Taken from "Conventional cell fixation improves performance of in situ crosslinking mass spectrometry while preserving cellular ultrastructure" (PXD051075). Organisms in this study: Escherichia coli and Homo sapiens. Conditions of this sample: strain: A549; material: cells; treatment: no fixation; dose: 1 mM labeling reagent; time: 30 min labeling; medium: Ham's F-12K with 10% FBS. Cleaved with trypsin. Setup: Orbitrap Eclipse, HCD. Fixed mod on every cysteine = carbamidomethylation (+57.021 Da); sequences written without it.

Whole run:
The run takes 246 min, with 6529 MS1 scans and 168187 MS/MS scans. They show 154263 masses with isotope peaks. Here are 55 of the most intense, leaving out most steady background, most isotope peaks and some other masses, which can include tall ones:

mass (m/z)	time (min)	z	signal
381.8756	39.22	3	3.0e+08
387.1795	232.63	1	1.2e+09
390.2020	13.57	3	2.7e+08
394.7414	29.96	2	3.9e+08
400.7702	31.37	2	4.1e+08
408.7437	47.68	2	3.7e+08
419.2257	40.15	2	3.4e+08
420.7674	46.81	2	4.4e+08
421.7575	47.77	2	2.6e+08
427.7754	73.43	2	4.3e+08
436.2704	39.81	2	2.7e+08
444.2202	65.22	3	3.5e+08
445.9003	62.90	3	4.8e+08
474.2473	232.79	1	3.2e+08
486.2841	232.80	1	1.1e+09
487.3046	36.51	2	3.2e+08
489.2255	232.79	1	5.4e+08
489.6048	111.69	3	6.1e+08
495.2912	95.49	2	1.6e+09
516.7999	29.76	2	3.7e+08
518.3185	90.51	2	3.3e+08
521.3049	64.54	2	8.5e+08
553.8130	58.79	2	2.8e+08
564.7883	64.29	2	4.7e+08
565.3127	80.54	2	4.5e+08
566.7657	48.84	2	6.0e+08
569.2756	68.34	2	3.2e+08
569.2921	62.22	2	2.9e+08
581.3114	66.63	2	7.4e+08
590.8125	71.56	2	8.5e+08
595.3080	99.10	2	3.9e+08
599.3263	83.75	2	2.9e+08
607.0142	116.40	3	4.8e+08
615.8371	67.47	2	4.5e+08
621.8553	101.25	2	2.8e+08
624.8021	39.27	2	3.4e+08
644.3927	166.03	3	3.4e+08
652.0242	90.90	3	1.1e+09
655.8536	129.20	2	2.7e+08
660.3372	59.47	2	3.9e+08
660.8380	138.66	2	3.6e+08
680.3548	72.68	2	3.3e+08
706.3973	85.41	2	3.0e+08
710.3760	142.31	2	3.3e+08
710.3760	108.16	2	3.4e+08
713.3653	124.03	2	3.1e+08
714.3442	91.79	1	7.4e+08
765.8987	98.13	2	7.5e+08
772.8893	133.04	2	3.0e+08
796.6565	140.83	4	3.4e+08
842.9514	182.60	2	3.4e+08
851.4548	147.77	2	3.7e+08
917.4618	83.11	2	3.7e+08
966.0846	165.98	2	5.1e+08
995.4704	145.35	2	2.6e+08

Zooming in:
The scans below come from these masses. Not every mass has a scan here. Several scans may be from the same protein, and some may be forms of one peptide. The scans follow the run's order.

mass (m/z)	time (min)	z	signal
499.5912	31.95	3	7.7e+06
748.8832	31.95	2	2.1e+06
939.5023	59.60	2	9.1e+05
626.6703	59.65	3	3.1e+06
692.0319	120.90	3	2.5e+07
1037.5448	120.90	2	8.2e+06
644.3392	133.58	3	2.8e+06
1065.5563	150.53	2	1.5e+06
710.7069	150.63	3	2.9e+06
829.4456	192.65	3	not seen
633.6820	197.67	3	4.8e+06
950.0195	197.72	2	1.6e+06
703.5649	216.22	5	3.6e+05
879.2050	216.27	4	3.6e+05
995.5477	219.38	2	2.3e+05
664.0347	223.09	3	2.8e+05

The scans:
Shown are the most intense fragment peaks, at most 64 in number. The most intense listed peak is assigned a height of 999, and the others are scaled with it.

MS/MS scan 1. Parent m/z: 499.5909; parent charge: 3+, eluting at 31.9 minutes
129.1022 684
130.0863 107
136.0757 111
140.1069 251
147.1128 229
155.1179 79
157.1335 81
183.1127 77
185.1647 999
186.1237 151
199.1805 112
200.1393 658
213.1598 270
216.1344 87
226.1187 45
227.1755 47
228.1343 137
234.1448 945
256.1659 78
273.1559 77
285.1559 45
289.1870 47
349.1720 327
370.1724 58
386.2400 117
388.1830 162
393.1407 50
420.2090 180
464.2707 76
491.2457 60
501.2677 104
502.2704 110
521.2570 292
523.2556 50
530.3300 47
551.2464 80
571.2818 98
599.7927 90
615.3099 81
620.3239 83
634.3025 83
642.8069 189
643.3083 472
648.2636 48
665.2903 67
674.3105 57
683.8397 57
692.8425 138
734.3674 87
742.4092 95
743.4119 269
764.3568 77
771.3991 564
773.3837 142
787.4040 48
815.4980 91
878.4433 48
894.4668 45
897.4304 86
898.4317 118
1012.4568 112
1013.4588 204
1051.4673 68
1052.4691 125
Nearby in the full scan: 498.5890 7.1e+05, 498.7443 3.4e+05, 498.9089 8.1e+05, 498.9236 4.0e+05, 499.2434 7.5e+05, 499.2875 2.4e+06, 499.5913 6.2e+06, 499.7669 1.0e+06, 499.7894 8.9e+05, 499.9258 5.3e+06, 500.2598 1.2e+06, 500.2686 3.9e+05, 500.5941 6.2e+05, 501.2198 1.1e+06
Marked peaks: 129.1022 y1-H2O, 130.0863 y1-NH3, 136.0757 Y immonium, 147.1128 y1, 185.1647 a2, 213.1598 b2, 216.1344 y2-H2O, 234.1448 y2, 273.1559 internal-SGK, 349.1720 y3, 388.1830 internal-SGKD, 393.1407 internal-DYN, 420.2090 y4, 521.2570 y5, 620.3239 y6, 642.8069 y12++, 734.3674 y7, 897.4304 y8, 1012.4568 y9
Suggested sequence: IVSGKDYNVTAN[+0.9840]SK
Posterior probability: 99%
Lower-ranked matches: none

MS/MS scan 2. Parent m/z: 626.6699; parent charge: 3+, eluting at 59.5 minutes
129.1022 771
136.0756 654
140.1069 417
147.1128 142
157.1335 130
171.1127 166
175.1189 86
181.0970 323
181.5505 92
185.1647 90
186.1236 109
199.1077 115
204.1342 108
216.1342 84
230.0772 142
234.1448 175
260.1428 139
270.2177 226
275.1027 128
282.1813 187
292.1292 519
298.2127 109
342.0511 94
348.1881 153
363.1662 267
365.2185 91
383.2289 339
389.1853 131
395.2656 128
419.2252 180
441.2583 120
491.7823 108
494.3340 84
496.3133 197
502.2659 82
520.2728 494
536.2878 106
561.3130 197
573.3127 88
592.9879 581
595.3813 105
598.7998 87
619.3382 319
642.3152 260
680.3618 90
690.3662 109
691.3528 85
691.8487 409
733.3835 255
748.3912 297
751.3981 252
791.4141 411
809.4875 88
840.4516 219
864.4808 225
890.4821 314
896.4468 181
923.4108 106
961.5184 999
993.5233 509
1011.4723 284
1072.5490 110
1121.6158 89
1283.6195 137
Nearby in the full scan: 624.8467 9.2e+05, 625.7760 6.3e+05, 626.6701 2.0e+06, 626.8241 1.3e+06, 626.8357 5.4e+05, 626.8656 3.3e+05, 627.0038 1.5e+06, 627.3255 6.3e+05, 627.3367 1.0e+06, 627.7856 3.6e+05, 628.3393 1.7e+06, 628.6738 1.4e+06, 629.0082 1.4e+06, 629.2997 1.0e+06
Marked peaks: 129.1022 y1-H2O, 136.0756 Y immonium, 147.1128 y1, 171.1127 a2, 181.0970 b2-H2O, 186.1236 internal-GK, 199.1077 b2, 216.1342 y2-H2O, 234.1448 y2, 270.2177 internal-K[+56.0262]I-CO, 282.1813 internal-PK[+56.0262], 298.2127 internal-K[+56.0262]I, 348.1881 y3, 365.2185 b3-H2O, 383.2289 b3, 395.2656 internal-PK[+56.0262]I, 419.2252 y4, 491.7823 b9++, 494.3340 internal-PK[+56.0262]IV, 496.3133 b4, 502.2659 y5-H2O, 520.2728 y5, 573.3127 b10++, 592.9879 y16+++, 595.3813 b5, 598.7998 y11++, 619.3382 y6, 642.3152 y12++, 691.8487 y13++, 733.3835 y7, 748.3912 y14++, 840.4516 y15++, 896.4468 y8, 1011.4723 y9, 1283.6195 y12
Suggested sequence: TPK[+56.0262]IVSGKDYNVTANSK
Posterior probability: 90%
Lower-ranked matches: none

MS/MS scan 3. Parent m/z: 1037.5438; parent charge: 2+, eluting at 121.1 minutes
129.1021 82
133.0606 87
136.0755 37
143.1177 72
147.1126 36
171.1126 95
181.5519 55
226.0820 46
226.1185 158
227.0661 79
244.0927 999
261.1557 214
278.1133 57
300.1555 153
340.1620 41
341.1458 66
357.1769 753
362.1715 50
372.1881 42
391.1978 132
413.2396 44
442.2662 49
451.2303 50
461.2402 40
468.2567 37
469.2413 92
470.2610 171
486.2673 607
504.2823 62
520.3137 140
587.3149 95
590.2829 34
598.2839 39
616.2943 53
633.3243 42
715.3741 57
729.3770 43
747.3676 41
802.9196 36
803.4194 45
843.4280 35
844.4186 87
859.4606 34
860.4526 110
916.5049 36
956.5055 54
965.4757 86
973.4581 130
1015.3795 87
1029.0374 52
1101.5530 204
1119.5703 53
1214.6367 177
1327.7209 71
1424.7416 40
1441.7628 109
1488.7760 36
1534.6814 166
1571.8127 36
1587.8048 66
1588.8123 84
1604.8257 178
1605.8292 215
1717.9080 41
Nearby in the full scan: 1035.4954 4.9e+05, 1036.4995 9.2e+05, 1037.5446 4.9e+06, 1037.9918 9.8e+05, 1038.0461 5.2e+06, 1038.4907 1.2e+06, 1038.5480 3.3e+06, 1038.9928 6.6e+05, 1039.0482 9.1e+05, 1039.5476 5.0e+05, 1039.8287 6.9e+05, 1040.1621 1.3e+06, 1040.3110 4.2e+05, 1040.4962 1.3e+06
Marked peaks: 129.1021 y1-H2O, 136.0755 Y immonium, 147.1126 y1, 226.0820 b2-H2O, 226.1185 internal-PQ, 227.0661 b2-NH3, 244.0927 b2, 261.1557 y2, 278.1133 internal-YN, 340.1620 internal-PQN, 357.1769 b3, 372.1881 y3-NH3, 391.1978 internal-IYN, 442.2662 a4, 468.2567 y4-H2O, 469.2413 y4-NH3, 470.2610 b4, 486.2673 y4, 504.2823 internal-LIYN, 587.3149 y5, 616.2943 b5-NH3, 633.3243 b5, 715.3741 y6, 747.3676 b6, 802.9196 y13++, 803.4194 y13++ M+1, 844.4186 y7, 859.4606 y14++, 860.4526 b7, 956.5055 b8-NH3, 973.4581 y8, 1029.0374 prec-NH3++, 1101.5530 y9, 1214.6367 y10, 1327.7209 y11, 1424.7416 y12-NH3, 1441.7628 y12, 1587.8048 y13-NH3, 1588.8123 b13, 1604.8257 y13, 1605.8292 y13 M+1, 1717.9080 y14
Suggested sequence: DQLIYNLLKEEQTPQNK
Posterior probability: 99%
Lower-ranked matches: none

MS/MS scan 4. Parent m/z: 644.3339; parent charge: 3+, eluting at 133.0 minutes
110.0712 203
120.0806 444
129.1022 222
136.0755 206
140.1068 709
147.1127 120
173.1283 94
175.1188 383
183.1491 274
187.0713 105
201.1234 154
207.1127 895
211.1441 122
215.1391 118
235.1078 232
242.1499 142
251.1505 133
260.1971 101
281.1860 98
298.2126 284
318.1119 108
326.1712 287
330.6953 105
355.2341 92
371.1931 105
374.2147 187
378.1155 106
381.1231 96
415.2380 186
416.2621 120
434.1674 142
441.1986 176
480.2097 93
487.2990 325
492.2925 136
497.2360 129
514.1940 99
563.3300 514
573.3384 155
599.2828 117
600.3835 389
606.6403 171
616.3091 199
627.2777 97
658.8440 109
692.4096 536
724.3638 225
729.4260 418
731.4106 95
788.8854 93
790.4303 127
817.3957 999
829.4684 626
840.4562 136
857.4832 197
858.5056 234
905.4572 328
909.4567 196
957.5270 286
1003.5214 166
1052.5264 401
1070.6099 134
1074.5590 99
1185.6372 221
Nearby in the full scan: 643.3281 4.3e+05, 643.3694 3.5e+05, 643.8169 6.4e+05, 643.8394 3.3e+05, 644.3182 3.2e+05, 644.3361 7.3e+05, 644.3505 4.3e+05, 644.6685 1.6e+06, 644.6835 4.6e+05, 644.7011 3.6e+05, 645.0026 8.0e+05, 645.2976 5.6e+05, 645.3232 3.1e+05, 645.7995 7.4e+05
Marked peaks: 110.0712 H immonium, 120.0806 F immonium, 175.1188 y1, 281.1860 b2-NH3, 298.2126 b2, 318.1119 internal-GEM, 355.2341 b3, 371.1931 internal-K[+56.0262]GE, 378.1155 internal-MMD, 415.2380 y7++, 606.6403 y15+++, 658.8440 y11++, 692.4096 y6, 724.3638 y12++, 788.8854 y13++, 817.3957 y14++, 829.4684 y7, 909.4567 y15++, 957.5270 y8, 1070.6099 y9, 1185.6372 y10
Suggested sequence: LK[+56.0262]GEMMDLQHGSLFLR
Posterior probability: 90%
Lower-ranked matches: none

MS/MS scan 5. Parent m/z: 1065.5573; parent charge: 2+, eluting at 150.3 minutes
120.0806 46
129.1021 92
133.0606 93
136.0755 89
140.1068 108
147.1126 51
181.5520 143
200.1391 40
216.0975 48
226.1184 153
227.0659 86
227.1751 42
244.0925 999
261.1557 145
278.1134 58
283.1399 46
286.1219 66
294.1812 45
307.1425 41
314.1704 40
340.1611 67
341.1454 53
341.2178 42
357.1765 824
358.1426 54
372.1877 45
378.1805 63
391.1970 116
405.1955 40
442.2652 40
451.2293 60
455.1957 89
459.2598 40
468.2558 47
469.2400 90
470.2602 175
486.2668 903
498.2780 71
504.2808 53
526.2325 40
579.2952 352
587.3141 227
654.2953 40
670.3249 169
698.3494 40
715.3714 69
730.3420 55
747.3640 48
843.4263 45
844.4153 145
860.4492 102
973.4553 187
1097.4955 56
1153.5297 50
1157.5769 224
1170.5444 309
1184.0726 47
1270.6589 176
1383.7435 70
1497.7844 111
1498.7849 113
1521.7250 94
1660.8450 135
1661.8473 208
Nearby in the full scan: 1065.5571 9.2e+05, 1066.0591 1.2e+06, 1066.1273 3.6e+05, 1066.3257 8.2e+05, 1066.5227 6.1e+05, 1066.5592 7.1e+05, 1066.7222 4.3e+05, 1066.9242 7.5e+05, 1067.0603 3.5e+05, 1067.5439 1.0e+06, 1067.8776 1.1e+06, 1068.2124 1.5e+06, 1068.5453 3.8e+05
Against scan 3, this peptide measures about 56.03 Da heavier. Shared peaks include that scan's b7, y1, y2, y4, y5, y6, y7 and y8. Shifted by that mass: that scan's y9 to 1157.5769, y10 to 1270.6589, y11 to 1383.7435, y12 to 1497.7844, y13 to 1660.8450.
Marked peaks: 129.1021 y1-H2O, 136.0755 Y immonium, 147.1126 y1, 216.0975 a2, 226.1184 internal-PQ, 227.0659 b2-NH3, 227.1751 internal-LI, 244.0925 b2, 261.1557 y2, 278.1134 internal-YN, 314.1704 internal-K[+56.0262]E, 340.1611 internal-PQN, 341.2178 internal-NLL, 357.1765 b3, 372.1877 y3-NH3, 391.1970 internal-IYN, 442.2652 a4, 468.2558 y4-H2O, 469.2400 y4-NH3, 470.2602 b4, 486.2668 y4, 504.2808 internal-LIYN, 579.2952 y9++, 587.3141 y5, 698.3494 y6-NH3, 715.3714 y6, 730.3420 b6-NH3, 747.3640 b6, 843.4263 b7-NH3, 844.4153 y7, 860.4492 b7, 973.4553 y8, 1157.5769 y9, 1270.6589 y10, 1383.7435 y11, 1497.7844 y12, 1498.7849 y12 M+1, 1660.8450 y13, 1661.8473 y13 M+1
Suggested sequence: DQLIYNLLK[+56.0262]EEQTPQNK
Posterior probability: 90%
Lower-ranked matches: none

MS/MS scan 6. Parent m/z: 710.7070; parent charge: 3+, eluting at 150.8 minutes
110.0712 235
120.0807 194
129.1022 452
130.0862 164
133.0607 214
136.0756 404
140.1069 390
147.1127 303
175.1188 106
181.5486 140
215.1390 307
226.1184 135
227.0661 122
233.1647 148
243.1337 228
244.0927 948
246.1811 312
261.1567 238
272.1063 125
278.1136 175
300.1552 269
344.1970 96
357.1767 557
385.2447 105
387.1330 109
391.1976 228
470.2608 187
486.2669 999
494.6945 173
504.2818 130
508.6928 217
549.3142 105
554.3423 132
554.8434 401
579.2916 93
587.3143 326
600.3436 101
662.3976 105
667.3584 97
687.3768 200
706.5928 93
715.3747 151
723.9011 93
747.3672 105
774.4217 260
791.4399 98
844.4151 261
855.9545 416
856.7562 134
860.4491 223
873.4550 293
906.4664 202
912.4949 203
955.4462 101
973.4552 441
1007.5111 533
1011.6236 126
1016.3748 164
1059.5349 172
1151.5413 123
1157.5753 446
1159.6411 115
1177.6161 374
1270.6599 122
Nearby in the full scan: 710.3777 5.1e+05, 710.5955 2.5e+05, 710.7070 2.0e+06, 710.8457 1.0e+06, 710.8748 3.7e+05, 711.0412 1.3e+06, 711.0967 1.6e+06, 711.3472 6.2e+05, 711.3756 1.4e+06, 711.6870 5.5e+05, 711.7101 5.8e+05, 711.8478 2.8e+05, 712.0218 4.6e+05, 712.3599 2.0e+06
The same neutral mass as scan 5, in a different charge state. Shared peaks include scan 5's y4, y5, y6, y7, y8, y9, y9++ and y10.
Marked peaks: 129.1022 y1-H2O, 130.0862 y1-NH3, 136.0756 Y immonium, 147.1127 y1, 226.1184 internal-PQ, 227.0661 b2-NH3, 244.0927 b2, 261.1567 y2, 278.1136 internal-YN, 357.1767 b3, 391.1976 internal-IYN, 470.2608 b4, 486.2669 y4, 504.2818 internal-LIYN, 579.2916 y9++, 587.3143 y5, 715.3747 y6, 747.3672 b6, 844.4151 y7, 860.4491 b7, 955.4462 y8-H2O, 973.4552 y8, 1157.5753 y9, 1270.6599 y10
Suggested sequence: DQLIYNLLK[+56.0262]EEQTPQNK
Posterior probability: 90%
Lower-ranked matches: none

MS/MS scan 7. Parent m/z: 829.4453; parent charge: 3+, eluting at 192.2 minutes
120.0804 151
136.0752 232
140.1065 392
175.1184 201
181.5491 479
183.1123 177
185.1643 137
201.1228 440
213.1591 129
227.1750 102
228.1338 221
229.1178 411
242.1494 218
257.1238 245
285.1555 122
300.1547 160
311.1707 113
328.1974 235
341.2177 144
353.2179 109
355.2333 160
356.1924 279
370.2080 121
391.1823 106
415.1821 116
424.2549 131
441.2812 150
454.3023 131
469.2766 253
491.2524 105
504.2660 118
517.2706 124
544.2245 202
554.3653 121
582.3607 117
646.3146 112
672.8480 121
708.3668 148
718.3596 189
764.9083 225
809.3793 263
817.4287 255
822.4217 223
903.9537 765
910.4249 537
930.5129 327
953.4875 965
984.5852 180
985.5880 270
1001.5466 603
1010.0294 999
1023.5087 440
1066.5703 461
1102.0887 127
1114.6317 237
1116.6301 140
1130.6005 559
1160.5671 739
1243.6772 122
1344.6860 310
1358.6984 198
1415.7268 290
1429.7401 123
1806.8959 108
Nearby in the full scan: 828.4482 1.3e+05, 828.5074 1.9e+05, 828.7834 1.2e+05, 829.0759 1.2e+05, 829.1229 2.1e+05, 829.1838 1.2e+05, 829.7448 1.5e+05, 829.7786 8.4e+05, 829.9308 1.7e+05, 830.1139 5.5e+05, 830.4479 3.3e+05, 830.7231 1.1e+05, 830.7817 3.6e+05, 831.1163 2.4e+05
Marked peaks: 391.1823 y3, 504.2660 y4, 718.3596 y6, 817.4287 y7, 930.5129 y8, 1001.5466 y9, 1114.6317 y10, 1358.6984 y12, 1429.7401 y13
Suggested sequence: AISILM[+15.9949]K[+56.0262]DLADELALVDVIEDK
Posterior probability: 40%
Lower-ranked matches: none

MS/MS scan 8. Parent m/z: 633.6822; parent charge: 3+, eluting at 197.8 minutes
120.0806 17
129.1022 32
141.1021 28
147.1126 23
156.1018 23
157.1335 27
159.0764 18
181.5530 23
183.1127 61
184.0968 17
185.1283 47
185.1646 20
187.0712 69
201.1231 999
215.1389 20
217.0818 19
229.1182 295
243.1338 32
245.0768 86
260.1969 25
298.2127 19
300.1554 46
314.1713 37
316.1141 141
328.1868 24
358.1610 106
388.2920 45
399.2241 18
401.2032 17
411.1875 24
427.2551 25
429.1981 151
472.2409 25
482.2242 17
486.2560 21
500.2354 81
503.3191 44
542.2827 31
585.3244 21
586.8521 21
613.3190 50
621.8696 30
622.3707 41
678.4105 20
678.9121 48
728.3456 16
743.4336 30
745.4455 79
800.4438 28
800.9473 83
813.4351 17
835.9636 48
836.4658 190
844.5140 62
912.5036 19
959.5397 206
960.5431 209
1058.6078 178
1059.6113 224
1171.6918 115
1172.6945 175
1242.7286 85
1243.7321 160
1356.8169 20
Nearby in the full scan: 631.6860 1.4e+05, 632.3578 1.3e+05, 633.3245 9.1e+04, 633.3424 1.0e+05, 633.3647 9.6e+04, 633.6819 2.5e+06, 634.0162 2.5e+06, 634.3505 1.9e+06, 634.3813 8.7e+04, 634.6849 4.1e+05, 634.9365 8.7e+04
Marked peaks: 129.1022 y1-H2O, 147.1126 y1, 157.1335 internal-LA-CO, 159.0764 internal-AD-CO, 185.1283 internal-LA, 187.0712 internal-AD, 201.1231 a2, 215.1389 internal-EL-CO, 217.0818 internal-DE-CO, 229.1182 b2, 243.1338 internal-EL, 245.0768 internal-DE, 260.1969 y2, 298.2127 internal-LAL, 300.1554 b3, 314.1713 internal-ELA, 316.1141 internal-ADE, 328.1868 internal-LVD, 358.1610 internal-DEL, 388.2920 y3, 399.2241 internal-ALVD, 427.2551 internal-ELAL, 429.1981 internal-LADE, 486.2560 internal-IEDK, 503.3191 y4, 621.8696 y11++, 622.3707 y11++ M+1, 678.4105 y12++, 728.3456 b7, 745.4455 y6, 800.4438 y14++, 835.9636 y15++, 844.5140 y7, 959.5397 y8, 960.5431 y8 M+1, 1058.6078 y9, 1059.6113 y9 M+1, 1171.6918 y10, 1242.7286 y11
Suggested sequence: DLADELALVDVIEDKLK
Posterior probability: 98%
Lower-ranked matches: none

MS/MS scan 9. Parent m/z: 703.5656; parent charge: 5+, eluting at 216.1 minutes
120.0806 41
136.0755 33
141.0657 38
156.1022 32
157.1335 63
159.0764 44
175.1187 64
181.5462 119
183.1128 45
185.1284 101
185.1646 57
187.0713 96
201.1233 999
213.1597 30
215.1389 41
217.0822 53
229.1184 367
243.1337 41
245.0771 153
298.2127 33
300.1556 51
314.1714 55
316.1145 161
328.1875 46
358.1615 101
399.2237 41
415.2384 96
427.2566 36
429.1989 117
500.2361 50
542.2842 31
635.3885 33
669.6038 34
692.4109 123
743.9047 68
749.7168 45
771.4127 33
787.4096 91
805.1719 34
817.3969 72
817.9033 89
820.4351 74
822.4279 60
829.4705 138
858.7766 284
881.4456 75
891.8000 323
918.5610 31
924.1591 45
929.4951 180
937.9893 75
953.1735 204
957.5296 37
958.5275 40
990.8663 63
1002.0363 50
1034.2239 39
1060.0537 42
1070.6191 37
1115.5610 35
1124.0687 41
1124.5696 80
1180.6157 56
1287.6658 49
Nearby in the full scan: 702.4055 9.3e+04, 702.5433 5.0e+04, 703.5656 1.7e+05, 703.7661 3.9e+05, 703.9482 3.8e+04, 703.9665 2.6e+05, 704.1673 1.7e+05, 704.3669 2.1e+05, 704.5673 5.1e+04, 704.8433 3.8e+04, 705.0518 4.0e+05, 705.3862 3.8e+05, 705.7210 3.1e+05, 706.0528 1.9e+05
Compared with scan 4, the neutral mass is about 1582.81 Da heavier. Recurring here: that scan's y1, y6, y7, y7++, y8, y9 and y14++.
Marked peaks: 120.0806 F immonium, 157.1335 internal-LA-CO, 159.0764 internal-AD-CO, 175.1187 y1, 185.1284 internal-LA, 185.1646 internal-LV-CO, 187.0713 internal-AD, 201.1233 a2, 213.1597 internal-LV, 215.1389 internal-EL-CO, 217.0822 internal-DE-CO, 229.1184 b2, 243.1337 internal-EL, 245.0771 internal-DE, 298.2127 internal-LAL, 300.1556 b3, 314.1714 internal-ELA, 316.1145 internal-ADE, 328.1875 internal-LVD, 358.1615 internal-DEL, 399.2237 internal-ALVD, 415.2384 y7++, 427.2566 internal-ELAL, 429.1989 internal-LADE, 635.3885 y5, 692.4109 y6, 749.7168 y19+++, 787.4096 y20+++, 817.3969 y14++, 817.9033 y14++ M+1, 820.4351 b15++, 829.4705 y7, 858.7766 y22+++, 881.4456 y15++, 891.8000 y23+++, 929.4951 y24+++, 937.9893 y16++, 953.1735 y25+++, 957.5296 y8, 958.5275 y8 M+1, 990.8663 y26+++, 1002.0363 y17++, 1070.6191 y9, 1115.5610 y19-NH3++, 1124.0687 y19++, 1124.5696 y19++ M+1, 1180.6157 y20++, 1287.6658 y22++
Suggested sequence: DLADELALVDVIEDKLKGEMMDLQHGSLFLR
Posterior probability: 99%
Lower-ranked matches: none

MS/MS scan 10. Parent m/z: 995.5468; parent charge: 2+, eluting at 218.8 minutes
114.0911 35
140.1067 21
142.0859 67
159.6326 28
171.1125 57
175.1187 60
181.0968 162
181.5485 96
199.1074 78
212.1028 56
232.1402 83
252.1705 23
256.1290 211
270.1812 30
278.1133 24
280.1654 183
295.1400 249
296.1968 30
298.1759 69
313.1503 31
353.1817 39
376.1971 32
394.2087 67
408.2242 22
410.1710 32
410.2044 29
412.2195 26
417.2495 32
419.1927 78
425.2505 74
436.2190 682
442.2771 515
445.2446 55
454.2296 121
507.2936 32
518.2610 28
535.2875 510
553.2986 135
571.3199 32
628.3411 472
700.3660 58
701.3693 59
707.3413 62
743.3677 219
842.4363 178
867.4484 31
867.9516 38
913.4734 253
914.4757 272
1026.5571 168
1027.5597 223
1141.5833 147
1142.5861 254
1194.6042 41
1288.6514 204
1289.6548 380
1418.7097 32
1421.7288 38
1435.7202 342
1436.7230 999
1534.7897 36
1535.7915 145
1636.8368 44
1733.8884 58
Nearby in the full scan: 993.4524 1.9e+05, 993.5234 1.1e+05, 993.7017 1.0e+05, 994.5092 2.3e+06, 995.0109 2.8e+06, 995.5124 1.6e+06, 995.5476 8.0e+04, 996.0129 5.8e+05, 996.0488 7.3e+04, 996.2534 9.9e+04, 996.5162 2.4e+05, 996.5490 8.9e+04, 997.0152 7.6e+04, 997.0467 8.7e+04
Marked peaks: 296.1968 b3-H2O, 1194.6042 y11, 1421.7288 y14
Suggested sequence: ITVVGVGAVGMACAISILMK
Posterior probability: 60%
Lower-ranked matches: none

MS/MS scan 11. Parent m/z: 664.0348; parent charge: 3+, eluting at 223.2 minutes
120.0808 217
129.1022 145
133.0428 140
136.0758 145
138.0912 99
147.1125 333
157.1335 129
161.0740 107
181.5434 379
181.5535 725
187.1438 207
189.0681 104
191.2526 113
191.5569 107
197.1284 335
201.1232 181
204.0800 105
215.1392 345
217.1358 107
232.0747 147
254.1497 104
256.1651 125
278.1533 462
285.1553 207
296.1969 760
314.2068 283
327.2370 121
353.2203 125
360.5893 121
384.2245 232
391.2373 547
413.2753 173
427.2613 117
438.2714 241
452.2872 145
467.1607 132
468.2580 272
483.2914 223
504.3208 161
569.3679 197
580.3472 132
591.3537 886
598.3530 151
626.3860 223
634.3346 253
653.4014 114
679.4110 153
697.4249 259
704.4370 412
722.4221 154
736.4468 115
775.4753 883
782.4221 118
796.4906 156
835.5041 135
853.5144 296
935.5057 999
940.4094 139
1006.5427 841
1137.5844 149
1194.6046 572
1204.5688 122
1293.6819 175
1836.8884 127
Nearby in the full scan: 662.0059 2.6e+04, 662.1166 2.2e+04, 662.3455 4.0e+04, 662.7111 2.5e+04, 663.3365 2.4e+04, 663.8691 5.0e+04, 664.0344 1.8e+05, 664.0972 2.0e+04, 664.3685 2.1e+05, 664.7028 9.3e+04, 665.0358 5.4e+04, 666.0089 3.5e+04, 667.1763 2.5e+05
Marked peaks: 129.1022 y1-H2O, 133.0428 C(cam) immonium, 147.1125 y1, 161.0740 internal-GM-CO, 187.1438 a2, 189.0681 internal-GM, 197.1284 b2-H2O, 201.1232 internal-TV, 204.0800 internal-AC-CO, 215.1392 b2, 232.0747 internal-AC, 256.1651 internal-VVG, 278.1533 y2, 285.1553 internal-GVGA, 296.1969 b3-H2O, 314.2068 b3, 391.2373 y3, 413.2753 b4, 452.2872 b5-H2O, 468.2580 y8++, 504.3208 y4, 569.3679 b6, 591.3537 y5, 626.3860 b7, 679.4110 b8-H2O, 697.4249 b8, 704.4370 y6, 775.4753 y7, 796.4906 b9, 835.5041 b10-H2O, 853.5144 b10, 935.5057 y8, 1006.5427 y9, 1137.5844 y10, 1194.6046 y11, 1293.6819 y12
Suggested sequence: ITVVGVGAVGMACAISILMK
Posterior probability: 99%
Lower-ranked matches: none

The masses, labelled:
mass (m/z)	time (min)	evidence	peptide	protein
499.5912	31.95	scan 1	IVSGKDYNVTAN[+0.9840]SK	LDHA
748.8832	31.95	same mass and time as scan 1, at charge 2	IVSGKDYNVTAN[+0.9840]SK	LDHA
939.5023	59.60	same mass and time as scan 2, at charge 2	TPK[+56.0262]IVSGKDYNVTANSK	LDHA
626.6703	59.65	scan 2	TPK[+56.0262]IVSGKDYNVTANSK	LDHA
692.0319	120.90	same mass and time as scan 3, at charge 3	DQLIYNLLKEEQTPQNK	LDHA
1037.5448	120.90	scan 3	DQLIYNLLKEEQTPQNK	LDHA
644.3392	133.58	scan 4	LK[+56.0262]GEMMDLQHGSLFLR	LDHA
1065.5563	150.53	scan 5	DQLIYNLLK[+56.0262]EEQTPQNK	LDHA
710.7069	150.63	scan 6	DQLIYNLLK[+56.0262]EEQTPQNK	LDHA
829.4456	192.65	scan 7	AISILM[+15.9949]K[+56.0262]DLADELALVDVIEDK (only a guess)	LDHA, if the peptide is right
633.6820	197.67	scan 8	DLADELALVDVIEDKLK	LDHA
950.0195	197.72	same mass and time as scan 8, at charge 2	DLADELALVDVIEDKLK	LDHA
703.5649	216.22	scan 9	DLADELALVDVIEDKLKGEMMDLQHGSLFLR	LDHA
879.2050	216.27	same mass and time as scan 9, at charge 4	DLADELALVDVIEDKLKGEMMDLQHGSLFLR	LDHA
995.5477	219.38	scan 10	ITVVGVGAVGMACAISILMK (uncertain)	LDHA, if the peptide is right
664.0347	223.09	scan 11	ITVVGVGAVGMACAISILMK	LDHA

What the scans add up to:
- Scans 1, 2, 3, 4, 5, 6, 8, 9 and 11: 7 peptides of L-lactate dehydrogenase A chain (LDHA, P00338). These scans cover residues 6-90 of its 332 residues. Scans 7 and 10 may belong here too.